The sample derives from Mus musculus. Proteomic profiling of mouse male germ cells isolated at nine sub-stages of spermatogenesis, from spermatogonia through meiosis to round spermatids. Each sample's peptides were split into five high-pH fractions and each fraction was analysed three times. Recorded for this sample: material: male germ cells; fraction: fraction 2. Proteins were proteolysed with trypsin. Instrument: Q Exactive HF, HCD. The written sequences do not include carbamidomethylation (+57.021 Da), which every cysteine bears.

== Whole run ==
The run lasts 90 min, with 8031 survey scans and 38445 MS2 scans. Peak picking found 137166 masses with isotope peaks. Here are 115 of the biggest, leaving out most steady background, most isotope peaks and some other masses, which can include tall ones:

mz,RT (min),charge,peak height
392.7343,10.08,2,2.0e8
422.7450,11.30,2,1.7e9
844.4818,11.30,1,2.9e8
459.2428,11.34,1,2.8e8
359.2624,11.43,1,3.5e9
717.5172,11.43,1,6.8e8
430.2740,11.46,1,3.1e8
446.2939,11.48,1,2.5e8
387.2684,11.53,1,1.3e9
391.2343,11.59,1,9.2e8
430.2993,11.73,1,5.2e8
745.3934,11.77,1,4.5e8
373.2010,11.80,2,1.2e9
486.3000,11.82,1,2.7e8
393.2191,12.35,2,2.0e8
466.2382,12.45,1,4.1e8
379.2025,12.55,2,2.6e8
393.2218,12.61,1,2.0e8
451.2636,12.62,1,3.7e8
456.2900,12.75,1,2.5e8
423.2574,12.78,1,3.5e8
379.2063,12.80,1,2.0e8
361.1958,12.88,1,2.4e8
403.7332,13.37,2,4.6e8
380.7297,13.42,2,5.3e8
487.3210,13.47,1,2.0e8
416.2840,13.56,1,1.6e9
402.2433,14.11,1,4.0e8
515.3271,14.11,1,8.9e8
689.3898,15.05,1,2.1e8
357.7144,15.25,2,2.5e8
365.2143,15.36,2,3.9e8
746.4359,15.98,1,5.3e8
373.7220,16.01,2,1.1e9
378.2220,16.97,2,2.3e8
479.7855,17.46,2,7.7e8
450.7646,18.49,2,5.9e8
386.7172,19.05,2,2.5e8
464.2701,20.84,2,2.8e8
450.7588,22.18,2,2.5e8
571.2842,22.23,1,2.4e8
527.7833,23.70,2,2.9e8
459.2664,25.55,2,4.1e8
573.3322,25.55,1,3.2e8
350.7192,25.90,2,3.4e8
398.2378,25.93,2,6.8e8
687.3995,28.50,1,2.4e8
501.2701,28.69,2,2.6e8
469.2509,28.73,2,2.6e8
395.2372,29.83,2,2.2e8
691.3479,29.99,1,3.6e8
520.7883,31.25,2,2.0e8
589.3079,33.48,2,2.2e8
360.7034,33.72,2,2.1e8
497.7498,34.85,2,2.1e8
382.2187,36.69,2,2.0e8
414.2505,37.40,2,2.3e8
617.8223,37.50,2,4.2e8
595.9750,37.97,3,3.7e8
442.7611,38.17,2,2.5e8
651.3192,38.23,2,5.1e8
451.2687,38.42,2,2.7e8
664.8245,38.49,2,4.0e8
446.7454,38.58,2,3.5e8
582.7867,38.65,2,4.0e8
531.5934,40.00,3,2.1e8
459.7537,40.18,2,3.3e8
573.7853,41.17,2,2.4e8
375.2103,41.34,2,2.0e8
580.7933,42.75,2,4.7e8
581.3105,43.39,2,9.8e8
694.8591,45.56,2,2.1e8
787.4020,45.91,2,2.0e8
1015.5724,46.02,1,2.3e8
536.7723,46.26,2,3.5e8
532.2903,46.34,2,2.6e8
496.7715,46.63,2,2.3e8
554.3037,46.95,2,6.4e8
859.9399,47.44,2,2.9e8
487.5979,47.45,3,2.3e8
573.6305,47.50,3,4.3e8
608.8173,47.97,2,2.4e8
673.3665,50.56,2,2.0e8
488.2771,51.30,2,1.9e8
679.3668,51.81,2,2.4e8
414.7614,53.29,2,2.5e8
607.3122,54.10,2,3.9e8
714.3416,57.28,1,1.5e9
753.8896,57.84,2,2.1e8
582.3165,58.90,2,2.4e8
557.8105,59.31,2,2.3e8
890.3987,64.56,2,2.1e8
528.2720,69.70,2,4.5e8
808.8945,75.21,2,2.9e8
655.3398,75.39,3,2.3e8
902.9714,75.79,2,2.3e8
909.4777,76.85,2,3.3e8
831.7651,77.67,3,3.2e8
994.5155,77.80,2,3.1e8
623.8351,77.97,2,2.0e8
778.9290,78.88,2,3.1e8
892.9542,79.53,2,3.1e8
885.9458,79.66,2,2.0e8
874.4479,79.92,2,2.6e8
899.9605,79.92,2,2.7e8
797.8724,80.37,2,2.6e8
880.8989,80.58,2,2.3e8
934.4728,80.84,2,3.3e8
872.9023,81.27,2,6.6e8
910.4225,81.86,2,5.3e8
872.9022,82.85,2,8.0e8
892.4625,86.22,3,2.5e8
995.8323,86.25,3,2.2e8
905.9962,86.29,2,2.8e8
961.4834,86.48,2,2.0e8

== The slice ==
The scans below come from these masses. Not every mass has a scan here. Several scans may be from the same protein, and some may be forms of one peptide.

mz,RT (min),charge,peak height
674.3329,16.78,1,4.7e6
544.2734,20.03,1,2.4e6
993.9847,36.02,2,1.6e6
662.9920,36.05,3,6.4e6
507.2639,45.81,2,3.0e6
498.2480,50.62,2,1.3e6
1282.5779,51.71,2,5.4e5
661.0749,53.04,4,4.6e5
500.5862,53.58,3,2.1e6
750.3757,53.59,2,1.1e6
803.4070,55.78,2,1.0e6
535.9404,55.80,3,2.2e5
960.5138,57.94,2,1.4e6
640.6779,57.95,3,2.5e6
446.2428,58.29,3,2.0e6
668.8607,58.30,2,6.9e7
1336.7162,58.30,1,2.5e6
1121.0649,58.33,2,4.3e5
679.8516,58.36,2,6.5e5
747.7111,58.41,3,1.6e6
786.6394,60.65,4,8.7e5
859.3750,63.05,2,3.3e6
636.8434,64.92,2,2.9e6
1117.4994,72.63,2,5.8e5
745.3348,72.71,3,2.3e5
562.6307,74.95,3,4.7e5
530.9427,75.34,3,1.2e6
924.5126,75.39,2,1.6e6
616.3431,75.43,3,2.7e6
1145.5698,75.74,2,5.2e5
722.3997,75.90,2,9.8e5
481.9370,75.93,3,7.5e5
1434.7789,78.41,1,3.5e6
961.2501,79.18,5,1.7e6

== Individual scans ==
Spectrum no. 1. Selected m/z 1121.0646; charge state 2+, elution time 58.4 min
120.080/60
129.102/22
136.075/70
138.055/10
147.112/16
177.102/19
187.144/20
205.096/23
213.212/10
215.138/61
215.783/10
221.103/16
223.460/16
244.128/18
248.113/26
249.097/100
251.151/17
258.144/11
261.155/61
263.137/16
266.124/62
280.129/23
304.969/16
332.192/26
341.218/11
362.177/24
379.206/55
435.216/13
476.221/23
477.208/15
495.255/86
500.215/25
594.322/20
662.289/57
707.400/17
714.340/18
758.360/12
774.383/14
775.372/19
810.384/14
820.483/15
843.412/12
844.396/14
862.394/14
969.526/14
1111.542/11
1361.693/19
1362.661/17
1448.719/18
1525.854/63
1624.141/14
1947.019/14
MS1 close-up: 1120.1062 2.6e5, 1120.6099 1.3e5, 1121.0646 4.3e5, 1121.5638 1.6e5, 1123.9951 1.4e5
Proposed sequence: QHLN[Deamidated]GQISPNSENLLVYANK via the M+1 peak
Estimated confidence: high
Lower-ranked matches: nothing close
Matched peaks:
129.102 → y1-H2O
136.075 → imm Y
147.112 → y1
244.128 → y2-NH3
248.113 → b2-H2O
249.097 → b2-NH3
251.151 → HL internal
261.155 → y2
263.137 → VY internal
266.124 → b2
332.192 → y3
341.218 → NLL internal
362.177 → b3-NH3
379.206 → b3
476.221 → b4-H2O
477.208 → b4-NH3
495.255 → y4
594.322 → y5
662.289 → b6-NH3
707.400 → y6
758.360 → b14-H2O++
774.383 → b7-H2O
775.372 → b7-NH3
820.483 → y7
862.394 → b8-NH3
1111.542 → precursor-H2O++
1361.693 → y12
1448.719 → y13

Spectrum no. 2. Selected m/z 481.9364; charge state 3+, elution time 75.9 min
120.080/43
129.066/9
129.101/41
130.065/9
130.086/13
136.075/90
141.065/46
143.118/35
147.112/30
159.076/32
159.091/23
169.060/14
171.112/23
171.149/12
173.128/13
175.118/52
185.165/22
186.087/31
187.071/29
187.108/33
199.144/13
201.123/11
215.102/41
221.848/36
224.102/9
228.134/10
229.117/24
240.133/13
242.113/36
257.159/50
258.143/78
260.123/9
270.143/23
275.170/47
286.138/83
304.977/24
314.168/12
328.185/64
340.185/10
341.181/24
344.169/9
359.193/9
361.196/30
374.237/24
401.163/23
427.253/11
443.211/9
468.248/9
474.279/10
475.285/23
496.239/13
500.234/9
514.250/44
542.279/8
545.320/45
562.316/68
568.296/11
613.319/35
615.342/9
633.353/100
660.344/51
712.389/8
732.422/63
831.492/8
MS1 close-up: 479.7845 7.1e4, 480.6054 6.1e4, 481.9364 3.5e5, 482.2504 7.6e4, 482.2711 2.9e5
Proposed sequence: ADVLDVVVASTVQK
Estimated confidence: very high
Lower-ranked matches: nothing close
Matched peaks:
129.101 → y1-H2O
130.086 → y1-NH3
147.112 → y1
159.076 → a2
169.060 → b2-H2O
187.071 → b2
242.113 → AST-H2O internal
257.159 → y2-H2O
258.143 → a3
260.123 → AST internal
275.170 → y2
286.138 → b3
314.168 → DVV internal
328.185 → DVL internal
359.193 → VAST internal
374.237 → y3
427.253 → VLDV internal
443.211 → DVLD internal
475.285 → y4
496.239 → b5-H2O
514.250 → b5
562.316 → y5
613.319 → b6
615.342 → y6-H2O
633.353 → y6
712.389 → b7
732.422 → y7
831.492 → y8

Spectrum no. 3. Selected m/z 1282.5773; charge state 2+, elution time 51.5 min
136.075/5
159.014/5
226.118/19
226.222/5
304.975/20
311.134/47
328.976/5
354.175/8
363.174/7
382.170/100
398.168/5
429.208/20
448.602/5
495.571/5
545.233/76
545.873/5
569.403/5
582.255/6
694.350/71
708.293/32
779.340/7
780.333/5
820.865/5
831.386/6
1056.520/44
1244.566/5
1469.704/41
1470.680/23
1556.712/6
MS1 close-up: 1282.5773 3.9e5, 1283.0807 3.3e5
Proposed sequence: [Gln->pyro-Glu]-QQAAYYAQTSPQGMPQHPPAPQGQ
Estimated confidence: high
Lower-ranked matches: nothing close
Matched peaks:
136.075 → imm Y
226.118 → PQ internal
311.134 → b3
354.175 → a4
363.174 → PQH internal
382.170 → b4
398.168 → AYY internal
429.208 → y4
545.233 → b5
694.350 → y7
708.293 → b6
779.340 → b7
820.865 → y16-NH3++
1056.520 → y10
1244.566 → y12
1469.704 → y14
1556.712 → y15

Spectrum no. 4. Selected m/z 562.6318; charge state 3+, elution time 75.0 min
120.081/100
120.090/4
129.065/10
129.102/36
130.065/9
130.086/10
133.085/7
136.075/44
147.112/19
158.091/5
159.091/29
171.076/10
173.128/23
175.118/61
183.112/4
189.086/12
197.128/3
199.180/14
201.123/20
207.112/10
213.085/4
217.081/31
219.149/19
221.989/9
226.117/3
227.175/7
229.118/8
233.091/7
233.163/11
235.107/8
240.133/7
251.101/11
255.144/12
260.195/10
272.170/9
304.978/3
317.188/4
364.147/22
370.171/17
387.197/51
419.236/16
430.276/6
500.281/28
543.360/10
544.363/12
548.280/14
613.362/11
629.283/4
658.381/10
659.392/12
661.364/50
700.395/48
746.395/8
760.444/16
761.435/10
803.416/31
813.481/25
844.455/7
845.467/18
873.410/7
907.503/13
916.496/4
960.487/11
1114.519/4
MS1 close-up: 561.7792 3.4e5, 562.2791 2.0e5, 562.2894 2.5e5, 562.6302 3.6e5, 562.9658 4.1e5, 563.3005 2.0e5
Proposed sequence: EKENQMLLSLLPDR
Estimated confidence: very high
Lower-ranked matches: nothing close
Matched peaks:
158.091 → y1-NH3
175.118 → y1
240.133 → b2-H2O
370.171 → y3-NH3
387.197 → y3
500.281 → y4
613.362 → y5
629.283 → b5
700.395 → y6
813.481 → y7
873.410 → b7

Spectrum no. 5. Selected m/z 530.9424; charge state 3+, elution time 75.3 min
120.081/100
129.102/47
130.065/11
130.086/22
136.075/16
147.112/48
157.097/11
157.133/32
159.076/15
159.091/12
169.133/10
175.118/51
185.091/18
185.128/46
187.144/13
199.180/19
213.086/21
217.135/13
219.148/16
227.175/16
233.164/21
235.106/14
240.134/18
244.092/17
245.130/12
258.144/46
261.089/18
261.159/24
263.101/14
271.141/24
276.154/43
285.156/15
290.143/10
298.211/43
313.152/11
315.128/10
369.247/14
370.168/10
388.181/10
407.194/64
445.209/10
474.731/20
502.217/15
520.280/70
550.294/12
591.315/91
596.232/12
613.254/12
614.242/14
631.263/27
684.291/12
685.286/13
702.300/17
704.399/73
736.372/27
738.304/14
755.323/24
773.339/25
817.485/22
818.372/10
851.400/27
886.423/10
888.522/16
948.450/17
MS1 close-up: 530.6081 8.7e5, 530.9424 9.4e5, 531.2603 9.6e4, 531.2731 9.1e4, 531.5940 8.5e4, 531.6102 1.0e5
Proposed sequence: TGTQNEAALLALMEK via the M+1 peak
Estimated confidence: very high
Lower-ranked matches: nothing close
Matched peaks:
129.102 → y1-H2O
130.086 → y1-NH3
147.112 → y1
157.133 → AL-CO internal
159.076 → b2
185.128 → AL internal
199.180 → LL-CO internal
217.135 → LM-CO internal
227.175 → LL internal
244.092 → NE internal
245.130 → LM internal
258.144 → y2-H2O
261.089 → ME internal
276.154 → y2
298.211 → ALL internal
315.128 → NEA internal
369.247 → AALL internal
370.168 → b4-H2O
388.181 → b4
407.194 → y3
445.209 → ALME internal
520.280 → y4
591.315 → y5
613.254 → b6-H2O
614.242 → b6-NH3
631.263 → b6
684.291 → b7-H2O
702.300 → b7
704.399 → y6
736.372 → y14-NH3++
755.323 → b8-H2O
773.339 → b8
817.485 → y7
886.423 → b9
888.522 → y8

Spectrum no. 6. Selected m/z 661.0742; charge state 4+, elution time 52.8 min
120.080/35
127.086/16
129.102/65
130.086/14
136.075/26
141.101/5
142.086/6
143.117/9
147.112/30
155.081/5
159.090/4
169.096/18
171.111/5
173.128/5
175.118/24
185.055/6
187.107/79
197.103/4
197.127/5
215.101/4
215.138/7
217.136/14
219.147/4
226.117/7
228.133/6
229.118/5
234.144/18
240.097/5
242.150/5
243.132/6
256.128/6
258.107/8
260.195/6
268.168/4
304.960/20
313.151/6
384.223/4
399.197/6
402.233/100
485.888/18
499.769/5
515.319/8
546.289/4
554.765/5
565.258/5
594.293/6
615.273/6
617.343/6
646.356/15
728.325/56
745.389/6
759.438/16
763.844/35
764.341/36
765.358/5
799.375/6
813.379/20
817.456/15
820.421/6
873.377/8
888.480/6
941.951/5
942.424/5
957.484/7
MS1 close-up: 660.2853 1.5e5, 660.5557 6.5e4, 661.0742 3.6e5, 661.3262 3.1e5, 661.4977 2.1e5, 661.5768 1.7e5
Proposed sequence: GRPAPGFHHGDGPGN[Deamidated]AVQEIMIPASK
Estimated confidence: high
Lower-ranked matches: nothing close
Matched peaks:
120.080 → imm F
127.086 → PG-CO internal
129.102 → y1-H2O
130.086 → y1-NH3
141.101 → PA-CO internal
143.117 → AV-CO internal
147.112 → y1
155.081 → PG internal
169.096 → PA internal
171.111 → AV internal
197.103 → b2-NH3
215.138 → EI-CO internal
226.117 → APG internal
228.133 → VQ internal
234.144 → y2
240.097 → QE-H2O internal
243.132 → EI internal
256.128 → PAS internal
258.107 → QE internal
384.223 → y4-H2O
402.233 → y4
485.888 → b15+++
499.769 → y9-H2O++
515.319 → y5
565.258 → b11++
646.356 → y6
728.325 → b15++
759.438 → y7
763.844 → b16++
764.341 → b16++ 13C
813.379 → b17++
820.421 → b8
888.480 → y8
957.484 → b9

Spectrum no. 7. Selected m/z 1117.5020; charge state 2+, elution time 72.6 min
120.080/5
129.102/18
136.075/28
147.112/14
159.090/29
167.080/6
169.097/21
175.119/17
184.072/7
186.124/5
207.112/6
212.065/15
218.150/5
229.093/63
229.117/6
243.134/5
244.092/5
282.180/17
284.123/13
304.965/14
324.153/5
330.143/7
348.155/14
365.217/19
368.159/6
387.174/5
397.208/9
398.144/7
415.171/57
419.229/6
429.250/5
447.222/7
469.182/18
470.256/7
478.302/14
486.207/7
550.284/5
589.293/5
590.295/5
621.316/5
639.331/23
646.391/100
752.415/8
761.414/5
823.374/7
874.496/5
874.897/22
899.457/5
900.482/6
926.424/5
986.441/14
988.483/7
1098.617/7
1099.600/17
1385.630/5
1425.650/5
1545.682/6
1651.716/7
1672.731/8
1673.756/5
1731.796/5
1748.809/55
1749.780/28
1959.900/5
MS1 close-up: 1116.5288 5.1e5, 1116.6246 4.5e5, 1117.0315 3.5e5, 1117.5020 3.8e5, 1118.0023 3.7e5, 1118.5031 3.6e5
Proposed sequence: NNWAPPEYYLYSTTSQDGK
Estimated confidence: very high
Lower-ranked matches: nothing close
Matched peaks:
129.102 → y1-H2O
136.075 → imm Y
147.112 → y1
159.090 → imm W
169.097 → AP internal
186.124 → y2-H2O
212.065 → b2-NH3
229.093 → b2
244.092 → QD internal
324.153 → PPE internal
387.174 → a3
398.144 → b3-NH3
415.171 → b3
447.222 → y4
469.182 → b4-NH3
486.207 → b4
823.374 → y8
874.897 → y15++
986.441 → y9
1425.650 → y12
1748.809 → y15

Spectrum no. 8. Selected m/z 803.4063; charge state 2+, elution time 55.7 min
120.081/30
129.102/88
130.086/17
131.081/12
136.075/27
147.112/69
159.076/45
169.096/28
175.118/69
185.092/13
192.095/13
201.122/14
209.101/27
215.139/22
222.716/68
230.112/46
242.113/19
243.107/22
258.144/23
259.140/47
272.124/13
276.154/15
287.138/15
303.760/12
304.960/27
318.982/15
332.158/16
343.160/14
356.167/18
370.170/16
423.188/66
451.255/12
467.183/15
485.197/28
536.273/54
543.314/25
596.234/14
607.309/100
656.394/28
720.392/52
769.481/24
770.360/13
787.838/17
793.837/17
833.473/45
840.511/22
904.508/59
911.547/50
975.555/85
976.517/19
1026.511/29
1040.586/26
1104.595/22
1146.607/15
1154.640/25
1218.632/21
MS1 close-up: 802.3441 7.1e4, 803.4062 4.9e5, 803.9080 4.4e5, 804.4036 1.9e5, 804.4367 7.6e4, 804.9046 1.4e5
Proposed sequence: TGTQNEAALLALM[Oxidation]EK
Estimated confidence: very high
Lower-ranked matches: nothing close
Matched peaks:
129.102 → y1-H2O
130.086 → y1-NH3
131.081 → a2
147.112 → y1
159.076 → b2
230.112 → TQ internal
242.113 → b3-H2O
243.107 → QN internal
258.144 → y2-H2O
272.124 → EAA internal
276.154 → y2
370.170 → b4-H2O
423.188 → y3
485.197 → b5-NH3
536.273 → y4
543.314 → y5-CH4SO
607.309 → y5
656.394 → y6-CH4SO
720.392 → y6
769.481 → y7-CH4SO
833.473 → y7
840.511 → y8-CH4SO
904.508 → y8
911.547 → y9-CH4SO
975.555 → y9
1104.595 → y10
1154.640 → y11-CH4SO
1218.632 → y11

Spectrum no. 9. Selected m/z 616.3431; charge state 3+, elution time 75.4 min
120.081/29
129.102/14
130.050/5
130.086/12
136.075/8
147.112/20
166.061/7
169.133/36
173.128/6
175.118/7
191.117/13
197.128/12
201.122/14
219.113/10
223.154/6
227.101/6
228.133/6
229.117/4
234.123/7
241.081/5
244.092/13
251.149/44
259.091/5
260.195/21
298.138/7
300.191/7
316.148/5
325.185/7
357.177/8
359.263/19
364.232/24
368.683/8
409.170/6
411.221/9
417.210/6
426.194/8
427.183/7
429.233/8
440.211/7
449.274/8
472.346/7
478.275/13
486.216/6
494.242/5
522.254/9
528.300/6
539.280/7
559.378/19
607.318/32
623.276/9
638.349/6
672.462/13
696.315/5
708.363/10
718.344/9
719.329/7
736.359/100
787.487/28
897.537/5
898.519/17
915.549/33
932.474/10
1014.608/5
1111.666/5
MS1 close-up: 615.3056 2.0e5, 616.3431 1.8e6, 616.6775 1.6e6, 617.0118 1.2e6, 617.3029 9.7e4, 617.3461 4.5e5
Proposed sequence: LHLNEEPVQDLSIVLK
Estimated confidence: very high
Lower-ranked matches: nothing close
Matched peaks:
129.102 → y1-H2O
130.086 → y1-NH3
147.112 → y1
169.133 → PV-CO internal
173.128 → LS-CO internal
197.128 → PV internal
201.122 → LS internal
223.154 → a2
227.101 → EP internal
228.133 → LN internal
229.117 → DL internal
241.081 → EE-H2O internal
244.092 → NE internal
251.149 → b2
259.091 → EE internal
260.195 → y2
298.138 → DLS-H2O internal
300.191 → SIV internal
316.148 → DLS internal
325.185 → PVQ internal
357.177 → LNE internal
359.263 → y3
364.232 → b3
368.683 → b6++
417.210 → b7++
429.233 → DLSI internal
440.211 → PVQD internal
449.274 → y8-H2O++
472.346 → y4
478.275 → b4
486.216 → LNEE internal
522.254 → b9-NH3++
559.378 → y5
607.318 → b5
672.462 → y6
708.363 → a6
718.344 → b6-H2O
719.329 → b6-NH3
736.359 → b6
787.487 → y7
897.537 → y8-H2O
898.519 → y8-NH3
915.549 → y8
932.474 → b8
1014.608 → y9
1111.666 → y10

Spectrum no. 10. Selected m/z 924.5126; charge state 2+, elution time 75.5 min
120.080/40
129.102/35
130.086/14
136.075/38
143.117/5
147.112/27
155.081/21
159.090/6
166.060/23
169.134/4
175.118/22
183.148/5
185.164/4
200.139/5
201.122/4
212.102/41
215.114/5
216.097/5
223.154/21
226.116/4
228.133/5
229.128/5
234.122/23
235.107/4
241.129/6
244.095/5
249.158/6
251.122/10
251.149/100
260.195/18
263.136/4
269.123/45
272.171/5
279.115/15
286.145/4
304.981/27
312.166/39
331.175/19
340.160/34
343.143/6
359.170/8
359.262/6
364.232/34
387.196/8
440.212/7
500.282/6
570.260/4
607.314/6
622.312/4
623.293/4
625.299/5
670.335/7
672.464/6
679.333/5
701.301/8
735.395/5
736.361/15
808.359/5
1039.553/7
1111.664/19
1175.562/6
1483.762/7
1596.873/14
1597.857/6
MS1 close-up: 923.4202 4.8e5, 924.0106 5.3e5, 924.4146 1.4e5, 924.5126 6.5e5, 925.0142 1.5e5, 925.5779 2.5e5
Proposed sequence: LHLNEEPVQDLSIVLK via the M+1 peak
Estimated confidence: very high
Lower-ranked matches: nothing close
Matched peaks:
129.102 → y1-H2O
130.086 → y1-NH3
147.112 → y1
223.154 → a2
251.149 → b2
260.195 → y2
359.262 → y3
364.232 → b3
440.212 → PVQD internal
607.314 → b5
672.464 → y6
679.333 → b12-H2O++
736.361 → b6
1111.664 → y10
1175.562 → b10
1596.873 → y14

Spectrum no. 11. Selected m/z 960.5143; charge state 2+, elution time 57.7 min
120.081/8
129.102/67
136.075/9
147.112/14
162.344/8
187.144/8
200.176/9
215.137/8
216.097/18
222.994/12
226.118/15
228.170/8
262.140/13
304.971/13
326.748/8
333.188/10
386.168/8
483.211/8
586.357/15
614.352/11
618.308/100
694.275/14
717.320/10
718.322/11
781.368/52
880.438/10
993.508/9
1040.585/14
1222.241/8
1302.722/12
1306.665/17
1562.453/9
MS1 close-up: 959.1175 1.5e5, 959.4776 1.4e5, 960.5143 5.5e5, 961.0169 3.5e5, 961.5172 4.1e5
Proposed sequence: KVTEGVVDVIVYPSATDK
Estimated confidence: high
Lower-ranked matches: nothing close
Matched peaks:
129.102 → y1-H2O
136.075 → imm Y
147.112 → y1
200.176 → a2
228.170 → b2
262.140 → y2
586.357 → a6
614.352 → b6
618.308 → y6
781.368 → y7
880.438 → y8
993.508 → y9
1040.585 → b10
1302.722 → b12
1306.665 → y12

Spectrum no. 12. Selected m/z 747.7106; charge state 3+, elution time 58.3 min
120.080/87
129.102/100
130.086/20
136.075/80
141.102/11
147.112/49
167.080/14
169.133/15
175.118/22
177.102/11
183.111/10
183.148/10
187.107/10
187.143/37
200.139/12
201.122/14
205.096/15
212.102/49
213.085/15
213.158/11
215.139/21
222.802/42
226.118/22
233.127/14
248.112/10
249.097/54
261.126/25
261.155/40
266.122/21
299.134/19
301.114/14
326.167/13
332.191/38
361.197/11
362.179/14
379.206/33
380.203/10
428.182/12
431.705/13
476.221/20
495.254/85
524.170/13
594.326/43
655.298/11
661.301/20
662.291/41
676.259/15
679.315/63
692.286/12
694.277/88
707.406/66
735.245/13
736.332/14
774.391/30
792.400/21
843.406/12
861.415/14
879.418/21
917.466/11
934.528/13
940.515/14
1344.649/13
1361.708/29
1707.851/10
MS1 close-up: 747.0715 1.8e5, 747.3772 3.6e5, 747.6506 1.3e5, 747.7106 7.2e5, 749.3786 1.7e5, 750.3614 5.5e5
Proposed sequence: QHLN[Deamidated]GQISPNSENLLVYANK via the M+1 peak
Estimated confidence: moderate
Lower-ranked matches: QHLNGQ[Deamidated]ISPNSENLLVYANK via the M+1 peak [very low]
Matched peaks for the first candidate:
129.102 → y1-H2O
130.086 → y1-NH3
136.075 → imm Y
147.112 → y1
183.111 → IS-H2O internal
201.122 → IS internal
212.102 → PN internal
213.158 → LV internal
248.112 → b2-H2O
249.097 → b2-NH3
261.155 → y2
266.122 → b2
299.134 → SPN internal
301.114 → N[Deamidated]GQ internal
332.191 → y3
361.197 → b3-H2O
362.179 → b3-NH3
379.206 → b3
431.705 → b8-NH3++
476.221 → b4-H2O
495.254 → y4
594.326 → y5
655.298 → PNSENL internal
661.301 → b6-H2O
662.291 → b6-NH3
679.315 → b6
707.406 → y6
774.391 → b7-H2O
792.400 → b7
861.415 → b8-H2O
879.418 → b8
934.528 → y8
1361.708 → y12

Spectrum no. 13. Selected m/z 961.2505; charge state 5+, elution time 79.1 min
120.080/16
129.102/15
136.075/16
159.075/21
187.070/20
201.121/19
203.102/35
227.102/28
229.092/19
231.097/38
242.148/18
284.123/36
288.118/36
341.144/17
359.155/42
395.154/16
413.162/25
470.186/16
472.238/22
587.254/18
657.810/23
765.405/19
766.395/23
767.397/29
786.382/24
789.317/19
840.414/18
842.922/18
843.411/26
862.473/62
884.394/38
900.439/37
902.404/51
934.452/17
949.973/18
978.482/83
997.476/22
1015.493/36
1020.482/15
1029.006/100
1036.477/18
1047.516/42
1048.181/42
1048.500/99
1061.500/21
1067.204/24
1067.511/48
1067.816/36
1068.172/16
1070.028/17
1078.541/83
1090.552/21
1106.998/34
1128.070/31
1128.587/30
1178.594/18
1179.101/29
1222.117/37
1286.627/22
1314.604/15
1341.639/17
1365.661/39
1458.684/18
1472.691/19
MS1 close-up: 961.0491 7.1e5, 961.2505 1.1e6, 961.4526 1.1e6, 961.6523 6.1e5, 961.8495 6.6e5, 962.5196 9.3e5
Proposed sequence: no reliable match

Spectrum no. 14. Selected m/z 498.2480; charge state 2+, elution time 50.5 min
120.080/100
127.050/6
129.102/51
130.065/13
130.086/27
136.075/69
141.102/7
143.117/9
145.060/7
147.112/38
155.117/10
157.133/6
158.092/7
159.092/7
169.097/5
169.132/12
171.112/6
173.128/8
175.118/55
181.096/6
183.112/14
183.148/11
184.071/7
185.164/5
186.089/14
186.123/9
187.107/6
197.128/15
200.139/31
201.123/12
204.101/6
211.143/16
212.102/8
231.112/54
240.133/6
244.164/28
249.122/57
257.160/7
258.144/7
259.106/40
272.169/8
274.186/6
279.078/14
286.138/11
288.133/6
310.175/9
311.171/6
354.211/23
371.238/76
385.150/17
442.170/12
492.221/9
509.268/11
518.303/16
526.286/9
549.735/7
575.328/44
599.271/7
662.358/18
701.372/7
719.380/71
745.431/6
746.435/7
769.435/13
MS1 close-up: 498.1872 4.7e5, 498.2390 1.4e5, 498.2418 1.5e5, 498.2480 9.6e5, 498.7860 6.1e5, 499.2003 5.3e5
Proposed sequence: EFGSGFPVR
Estimated confidence: very high
Lower-ranked matches: nothing close
Matched peaks:
120.080 → imm F
127.050 → GS-H2O internal
145.060 → GS internal
158.092 → y1-NH3
169.132 → PV-CO internal
175.118 → y1
197.128 → PV internal
249.122 → a2
257.160 → y2-NH3
259.106 → b2-H2O
274.186 → y2
354.211 → y3-NH3
371.238 → y3
518.303 → y4
575.328 → y5
662.358 → y6
701.372 → y7-H2O
719.380 → y7

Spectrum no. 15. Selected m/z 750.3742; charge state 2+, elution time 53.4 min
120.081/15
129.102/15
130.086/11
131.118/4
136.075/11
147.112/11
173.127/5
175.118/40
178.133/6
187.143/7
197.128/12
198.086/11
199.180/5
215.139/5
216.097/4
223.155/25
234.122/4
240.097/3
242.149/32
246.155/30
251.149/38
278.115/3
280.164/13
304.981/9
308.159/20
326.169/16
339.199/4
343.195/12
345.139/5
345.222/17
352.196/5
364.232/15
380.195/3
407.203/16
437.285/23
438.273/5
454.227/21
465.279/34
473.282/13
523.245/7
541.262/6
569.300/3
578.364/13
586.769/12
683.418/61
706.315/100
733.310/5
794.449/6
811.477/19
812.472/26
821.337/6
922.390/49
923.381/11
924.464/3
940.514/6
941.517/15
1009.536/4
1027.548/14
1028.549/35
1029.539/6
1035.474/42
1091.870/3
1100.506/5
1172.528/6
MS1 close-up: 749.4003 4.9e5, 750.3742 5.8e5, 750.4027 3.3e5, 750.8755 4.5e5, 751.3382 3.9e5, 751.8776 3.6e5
Proposed sequence: ITLHITDPSDMTR
Estimated confidence: very high
Lower-ranked matches: nothing close
Matched peaks:
175.118 → y1
187.143 → a2
197.128 → b2-H2O
215.139 → b2
352.196 → TLH internal
364.232 → LHI internal
407.203 → y3
437.285 → a4
465.279 → b4
578.364 → b5
586.769 → y10++
706.315 → y6
821.337 → y7
922.390 → y8
1035.474 → y9
1172.528 → y10

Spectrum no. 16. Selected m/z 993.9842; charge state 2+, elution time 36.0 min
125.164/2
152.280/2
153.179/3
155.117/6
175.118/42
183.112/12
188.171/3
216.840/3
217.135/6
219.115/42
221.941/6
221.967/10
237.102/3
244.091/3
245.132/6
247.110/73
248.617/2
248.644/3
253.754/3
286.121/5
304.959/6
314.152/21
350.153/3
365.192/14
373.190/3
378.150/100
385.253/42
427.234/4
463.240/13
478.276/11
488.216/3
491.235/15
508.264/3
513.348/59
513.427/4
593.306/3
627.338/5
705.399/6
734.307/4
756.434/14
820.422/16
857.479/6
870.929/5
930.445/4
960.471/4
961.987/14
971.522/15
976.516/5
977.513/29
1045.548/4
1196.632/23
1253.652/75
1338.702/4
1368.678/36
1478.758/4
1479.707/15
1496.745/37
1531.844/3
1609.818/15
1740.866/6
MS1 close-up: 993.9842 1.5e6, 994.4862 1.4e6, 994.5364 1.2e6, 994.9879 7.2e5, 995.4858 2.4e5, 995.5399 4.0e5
Proposed sequence: M[Oxidation]VMIQDGPQNTGADKPLR
Estimated confidence: very high
Lower-ranked matches: nothing close
Matched peaks:
175.118 → y1
183.112 → b2-CH4SO
217.135 → MI-CO internal
219.115 → a2
244.091 → QD internal
245.132 → MI internal
247.110 → b2
314.152 → b3-CH4SO
350.153 → a3
373.190 → MIQ internal
378.150 → b3
385.253 → y3
427.234 → b4-CH4SO
463.240 → a4
488.216 → MIQD internal
491.235 → b4
513.348 → y4
627.338 → y12++
756.434 → y7
857.479 → y8
870.929 → y16++
961.987 → precursor-CH4SO++
971.522 → y9
1196.632 → y11
1253.652 → y12
1368.678 → y13
1479.707 → y14-NH3
1496.745 → y14
1609.818 → y15
1740.866 → y16

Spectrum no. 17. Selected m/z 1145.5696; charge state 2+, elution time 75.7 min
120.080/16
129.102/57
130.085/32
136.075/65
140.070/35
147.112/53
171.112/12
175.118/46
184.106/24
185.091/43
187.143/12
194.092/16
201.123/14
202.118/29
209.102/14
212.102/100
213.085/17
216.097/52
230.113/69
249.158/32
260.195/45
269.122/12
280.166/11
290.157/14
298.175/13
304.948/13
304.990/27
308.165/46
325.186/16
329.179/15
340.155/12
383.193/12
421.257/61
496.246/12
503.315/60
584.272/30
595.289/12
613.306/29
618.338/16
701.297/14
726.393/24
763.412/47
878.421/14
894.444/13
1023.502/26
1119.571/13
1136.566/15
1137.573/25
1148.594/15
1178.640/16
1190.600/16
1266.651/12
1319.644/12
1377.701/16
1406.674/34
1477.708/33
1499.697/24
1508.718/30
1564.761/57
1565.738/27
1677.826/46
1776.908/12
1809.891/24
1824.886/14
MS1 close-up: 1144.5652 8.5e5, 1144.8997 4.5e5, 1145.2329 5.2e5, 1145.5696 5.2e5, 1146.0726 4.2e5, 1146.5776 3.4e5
Proposed sequence: IGHGTFLSASEAGALDQVDFVR
Estimated confidence: very high
Lower-ranked matches: nothing close
Matched peaks:
120.080 → imm F
171.112 → b2
175.118 → y1
290.157 → b3-H2O
308.165 → b3
421.257 → y3
595.289 → b6-H2O
613.306 → b6
726.393 → b7
763.412 → y6
878.421 → y7
1119.571 → y10
1136.566 → precursor-H2O++
1190.600 → y11
1319.644 → y12
1406.674 → y13
1477.708 → y14
1564.761 → y15
1677.826 → y16
1824.886 → y17

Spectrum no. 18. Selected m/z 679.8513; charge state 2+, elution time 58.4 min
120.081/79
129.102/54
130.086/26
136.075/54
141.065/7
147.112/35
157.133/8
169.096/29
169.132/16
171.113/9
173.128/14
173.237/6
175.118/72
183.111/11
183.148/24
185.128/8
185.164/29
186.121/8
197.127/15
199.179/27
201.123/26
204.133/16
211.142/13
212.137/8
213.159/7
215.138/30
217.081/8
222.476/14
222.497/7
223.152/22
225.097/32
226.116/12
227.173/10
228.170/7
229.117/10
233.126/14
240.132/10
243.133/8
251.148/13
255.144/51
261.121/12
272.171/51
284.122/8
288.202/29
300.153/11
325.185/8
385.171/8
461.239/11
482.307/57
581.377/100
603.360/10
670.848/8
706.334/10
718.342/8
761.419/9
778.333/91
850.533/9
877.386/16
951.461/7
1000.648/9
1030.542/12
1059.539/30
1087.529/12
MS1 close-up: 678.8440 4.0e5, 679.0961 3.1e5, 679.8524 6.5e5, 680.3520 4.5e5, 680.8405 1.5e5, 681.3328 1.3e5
Proposed sequence: IGGNEGIDVPIPR plus a sodium ion in place of a proton (+21.982 Da), site not determined
Estimated confidence: very low
Lower-ranked matches: nothing close
Matched peaks:
171.113 → b2
175.118 → y1
255.144 → y2-NH3
272.171 → y2
482.307 → y4
581.377 → y5
670.848 → precursor-H2O++
778.333 → b8
877.386 → b9
1059.539 → a11
1087.529 → b11

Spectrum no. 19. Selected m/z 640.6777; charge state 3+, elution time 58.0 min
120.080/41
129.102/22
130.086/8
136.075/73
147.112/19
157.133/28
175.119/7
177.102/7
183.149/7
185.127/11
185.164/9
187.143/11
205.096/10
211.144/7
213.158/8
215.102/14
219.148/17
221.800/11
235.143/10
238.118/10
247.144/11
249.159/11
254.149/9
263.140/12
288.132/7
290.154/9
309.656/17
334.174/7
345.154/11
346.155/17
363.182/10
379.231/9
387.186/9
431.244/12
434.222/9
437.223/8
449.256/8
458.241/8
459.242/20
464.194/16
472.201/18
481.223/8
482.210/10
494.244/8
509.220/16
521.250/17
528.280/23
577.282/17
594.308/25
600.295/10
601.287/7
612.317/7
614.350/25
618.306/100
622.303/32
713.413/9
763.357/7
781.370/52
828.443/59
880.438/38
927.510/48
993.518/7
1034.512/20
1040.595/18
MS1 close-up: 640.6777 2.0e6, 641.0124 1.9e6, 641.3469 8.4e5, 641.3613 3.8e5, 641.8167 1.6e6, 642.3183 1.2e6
The same neutral mass as scan 11, at another charge and at about the same time. Recurring here: scan 11's b6, b10, y1, y6, y7, y8 and y9.
Proposed sequence: KVTEGVVDVIVYPSATDK
Estimated confidence: very high
Lower-ranked matches: nothing close
Matched peaks:
129.102 → y1-H2O
130.086 → y1-NH3
136.075 → imm Y
147.112 → y1
185.164 → VI-CO internal
211.144 → b2-NH3
213.158 → VI internal
215.102 → VD internal
309.656 → y6++
346.155 → y3-NH3
363.182 → y3
387.186 → VTEG internal
434.222 → y4
472.201 → PSATD internal
521.250 → y5
600.295 → y6-H2O
601.287 → y6-NH3
614.350 → b6
618.306 → y6
713.413 → b7
763.357 → y7-H2O
781.370 → y7
828.443 → b8
880.438 → y8
927.510 → b9
993.518 → y9
1040.595 → b10

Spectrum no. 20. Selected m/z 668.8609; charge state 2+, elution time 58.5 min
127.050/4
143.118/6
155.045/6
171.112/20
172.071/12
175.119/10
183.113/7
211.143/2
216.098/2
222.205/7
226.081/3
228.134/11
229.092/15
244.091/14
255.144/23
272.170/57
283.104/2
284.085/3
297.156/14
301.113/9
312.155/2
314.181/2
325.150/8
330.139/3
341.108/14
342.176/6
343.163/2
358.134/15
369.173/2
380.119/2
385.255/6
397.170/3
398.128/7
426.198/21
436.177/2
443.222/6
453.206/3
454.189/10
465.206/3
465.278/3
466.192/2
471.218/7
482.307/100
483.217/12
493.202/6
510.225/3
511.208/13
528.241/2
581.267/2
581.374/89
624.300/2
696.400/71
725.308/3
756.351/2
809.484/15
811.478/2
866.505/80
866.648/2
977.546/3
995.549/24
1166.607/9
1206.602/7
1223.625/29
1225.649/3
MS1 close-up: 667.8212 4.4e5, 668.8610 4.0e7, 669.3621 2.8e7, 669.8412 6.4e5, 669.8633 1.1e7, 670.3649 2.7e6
Proposed sequence: IGGNEGIDVPIPR
Estimated confidence: very high
Lower-ranked matches: nothing close
Matched peaks:
143.118 → a2
171.112 → b2
172.071 → GN internal
175.119 → y1
211.143 → PI internal
216.098 → NE-CO internal
226.081 → NE-H2O internal
228.134 → b3
229.092 → GGN internal
244.091 → NE internal
255.144 → y2-NH3
272.170 → y2
283.104 → GNE-H2O internal
301.113 → GNE internal
312.155 → DVP internal
314.181 → a4
325.150 → b4-NH3
342.176 → b4
358.134 → GGNE internal
385.255 → y3
443.222 → a5
453.206 → b5-H2O
454.189 → b5-NH3
465.278 → y4-NH3
471.218 → b5
482.307 → y4
510.225 → b6-H2O
511.208 → b6-NH3
528.241 → b6
581.374 → y5
624.300 → b7-NH3
696.400 → y6
756.351 → b8
809.484 → y7
866.505 → y8
977.546 → y9-H2O
995.549 → y9
1166.607 → y11
1206.602 → y12-NH3
1223.625 → y12

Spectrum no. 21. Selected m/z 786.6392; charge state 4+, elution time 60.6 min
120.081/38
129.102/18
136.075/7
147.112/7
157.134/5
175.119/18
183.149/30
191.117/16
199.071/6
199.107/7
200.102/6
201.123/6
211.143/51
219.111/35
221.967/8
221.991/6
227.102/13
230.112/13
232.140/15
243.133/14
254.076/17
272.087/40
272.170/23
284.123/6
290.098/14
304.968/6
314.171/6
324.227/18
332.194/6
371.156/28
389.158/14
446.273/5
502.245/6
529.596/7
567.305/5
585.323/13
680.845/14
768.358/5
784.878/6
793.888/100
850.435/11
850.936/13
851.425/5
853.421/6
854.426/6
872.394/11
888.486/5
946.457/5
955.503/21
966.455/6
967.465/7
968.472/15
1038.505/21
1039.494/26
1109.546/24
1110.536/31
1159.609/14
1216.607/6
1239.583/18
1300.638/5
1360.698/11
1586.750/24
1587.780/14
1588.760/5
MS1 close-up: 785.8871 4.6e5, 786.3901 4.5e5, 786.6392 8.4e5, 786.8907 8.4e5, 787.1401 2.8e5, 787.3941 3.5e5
Proposed sequence: DSSVLSSAQAASEPLLPEGSGPSSSQTATKPR via the M+1 peak
Estimated confidence: high
Lower-ranked matches: nothing close
Matched peaks:
175.119 → y1
230.112 → AAS internal
272.087 → b3-H2O
272.170 → y2
284.123 → PEG internal
290.098 → b3
324.227 → PLL internal
371.156 → b4-H2O
502.245 → b5
529.596 → y16+++
680.845 → y14++
784.878 → y16-H2O++
793.888 → y16++
850.435 → y17++
850.936 → y17++ 13C
888.486 → y8
946.457 → b10
955.503 → y19++
1159.609 → y11
1216.607 → y12
1360.698 → y14
1586.750 → y16

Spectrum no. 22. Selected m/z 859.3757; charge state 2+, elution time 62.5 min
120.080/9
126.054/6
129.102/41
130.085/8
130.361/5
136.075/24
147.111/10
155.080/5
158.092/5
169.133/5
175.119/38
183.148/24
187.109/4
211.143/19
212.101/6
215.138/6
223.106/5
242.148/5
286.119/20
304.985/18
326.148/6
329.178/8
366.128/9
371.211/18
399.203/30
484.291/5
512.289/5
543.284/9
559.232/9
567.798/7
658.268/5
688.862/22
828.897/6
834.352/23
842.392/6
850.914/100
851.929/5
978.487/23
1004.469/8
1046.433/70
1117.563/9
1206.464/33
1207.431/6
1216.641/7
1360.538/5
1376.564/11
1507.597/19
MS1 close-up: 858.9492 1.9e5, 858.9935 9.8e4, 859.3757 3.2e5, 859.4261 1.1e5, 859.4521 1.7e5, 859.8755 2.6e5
Proposed sequence: LPMGLCPDMCPAAER
Estimated confidence: very high
Lower-ranked matches: nothing close
Matched peaks:
158.092 → y1-NH3
175.119 → y1
183.148 → a2
211.143 → b2
286.119 → PMG internal
371.211 → a4
399.203 → b4
484.291 → a5
512.289 → b5
543.284 → y5
559.232 → PMGLC internal
834.352 → y7
1046.433 → y9
1206.464 → y10
1376.564 → y12
1507.597 → y13

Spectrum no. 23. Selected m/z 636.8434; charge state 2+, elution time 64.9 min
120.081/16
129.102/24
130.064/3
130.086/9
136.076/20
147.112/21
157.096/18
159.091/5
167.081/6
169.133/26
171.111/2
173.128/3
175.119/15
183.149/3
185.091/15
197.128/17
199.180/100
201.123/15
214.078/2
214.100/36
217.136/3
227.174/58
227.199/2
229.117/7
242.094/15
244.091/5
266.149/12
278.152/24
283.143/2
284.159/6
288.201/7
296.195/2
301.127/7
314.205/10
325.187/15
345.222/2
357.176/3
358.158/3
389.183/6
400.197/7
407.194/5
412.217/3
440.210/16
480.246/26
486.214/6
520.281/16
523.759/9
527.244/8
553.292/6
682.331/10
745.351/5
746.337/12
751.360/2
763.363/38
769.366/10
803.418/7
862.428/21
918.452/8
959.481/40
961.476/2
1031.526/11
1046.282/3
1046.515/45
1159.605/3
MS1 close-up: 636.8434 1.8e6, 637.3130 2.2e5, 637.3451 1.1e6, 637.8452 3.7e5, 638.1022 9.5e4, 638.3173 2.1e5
Proposed sequence: LLSPVQDLEMK
Estimated confidence: very high
Lower-ranked matches: nothing close
Matched peaks:
129.102 → y1-H2O
130.086 → y1-NH3
147.112 → y1
157.096 → SP-CO internal
167.081 → SP-H2O internal
169.133 → PV-CO internal
173.128 → LS-CO internal
185.091 → SP internal
197.128 → PV internal
199.180 → a2
201.123 → LS internal
227.174 → b2
229.117 → DL internal
244.091 → QD internal
266.149 → SPV-H2O internal
278.152 → y2
284.159 → SPV internal
296.195 → b3-H2O
314.205 → b3
325.187 → PVQ internal
357.176 → QDL internal
358.158 → DLE internal
389.183 → y3-H2O
407.194 → y3
412.217 → SPVQ internal
440.210 → PVQD internal
480.246 → y8++
486.214 → QDLE internal
520.281 → y4
523.759 → y9++
553.292 → PVQDL internal
745.351 → y6-H2O
746.337 → y6-NH3
763.363 → y6
862.428 → y7
959.481 → y8
1046.515 → y9
1159.605 → y10

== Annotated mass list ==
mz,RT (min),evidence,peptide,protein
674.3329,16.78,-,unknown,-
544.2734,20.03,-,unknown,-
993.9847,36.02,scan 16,M[Oxidation]VMIQDGPQNTGADKPLR,Fubp1
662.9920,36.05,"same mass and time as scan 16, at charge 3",M[Oxidation]VMIQDGPQNTGADKPLR,Fubp1
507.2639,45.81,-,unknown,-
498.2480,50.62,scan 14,EFGSGFPVR,Kdm5b
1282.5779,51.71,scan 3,[Gln->pyro-Glu]-QQAAYYAQTSPQGMPQHPPAPQGQ,a variant or close relative of Fubp1
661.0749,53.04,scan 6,GRPAPGFHHGDGPGN[Deamidated]AVQEIMIPASK,Fubp1
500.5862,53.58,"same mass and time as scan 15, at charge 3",ITLHITDPSDMTR,Zpr1
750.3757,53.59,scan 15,ITLHITDPSDMTR,Zpr1
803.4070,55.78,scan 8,TGTQNEAALLALM[Oxidation]EK,Rbm46
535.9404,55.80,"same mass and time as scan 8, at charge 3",TGTQNEAALLALM[Oxidation]EK,Rbm46
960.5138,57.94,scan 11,KVTEGVVDVIVYPSATDK,Rbm46
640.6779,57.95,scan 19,KVTEGVVDVIVYPSATDK,Rbm46
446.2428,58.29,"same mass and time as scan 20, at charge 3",IGGNEGIDVPIPR,Fubp1
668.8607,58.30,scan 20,IGGNEGIDVPIPR,Fubp1
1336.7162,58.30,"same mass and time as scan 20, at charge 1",IGGNEGIDVPIPR,Fubp1
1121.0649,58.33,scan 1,QHLN[Deamidated]GQISPNSENLLVYANK via the M+1 peak,Rbm46
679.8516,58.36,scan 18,"IGGNEGIDVPIPR plus a sodium ion in place of a proton (+21.982 Da), site not determined (only a guess)","Fubp1, if the peptide is right"
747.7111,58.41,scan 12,QHLN[Deamidated]GQISPNSENLLVYANK via the M+1 peak (uncertain),Rbm46
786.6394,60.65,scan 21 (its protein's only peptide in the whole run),DSSVLSSAQAASEPLLPEGSGPSSSQTATKPR via the M+1 peak,Zc3h11a (rests on one peptide)
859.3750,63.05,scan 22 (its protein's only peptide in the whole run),LPMGLCPDMCPAAER,Sac3d1 (rests on one peptide)
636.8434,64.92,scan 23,LLSPVQDLEMK,Kdm5b
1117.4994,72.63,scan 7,NNWAPPEYYLYSTTSQDGK,Rbm46
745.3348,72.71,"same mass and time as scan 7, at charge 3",NNWAPPEYYLYSTTSQDGK,Rbm46
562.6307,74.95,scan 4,EKENQMLLSLLPDR,Mapda
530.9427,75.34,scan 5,TGTQNEAALLALMEK via the M+1 peak,Rbm46
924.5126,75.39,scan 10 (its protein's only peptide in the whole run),LHLNEEPVQDLSIVLK via the M+1 peak,Rpusd2 (rests on one peptide)
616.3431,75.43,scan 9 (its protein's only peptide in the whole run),LHLNEEPVQDLSIVLK,Rpusd2 (rests on one peptide)
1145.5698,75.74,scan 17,IGHGTFLSASEAGALDQVDFVR,Mapda
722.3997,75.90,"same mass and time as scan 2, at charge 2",ADVLDVVVASTVQK,Kdm5b
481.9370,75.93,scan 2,ADVLDVVVASTVQK,Kdm5b
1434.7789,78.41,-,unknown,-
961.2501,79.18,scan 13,unknown,-

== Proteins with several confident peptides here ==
- Scans 1, 5, 7, 8, 11, 12 and 19: 4 peptides of Probable RNA-binding protein 46 (Rbm46, P86049). These scans cover residues 17-31, 163-180, 317-336 and 405-423 of its 533 residues.
- Scans 2, 14 and 23: 3 peptides of Lysine-specific demethylase 5B (Kdm5b, Q80Y84). These scans cover residues 433-441, 640-653 and 1167-1177 of its 1544 residues.
- Scans 3, 6, 16 and 20: 4 peptides of Far upstream element-binding protein 1 (Fubp1, Q91WJ8) or of its close relatives. Scan 18 may belong here too.
- Scans 4 and 17: 2 peptides of N6-Methyl-AMP deaminase (Mapda, Q80SY6). These scans cover residues 215-250 of its 360 residues.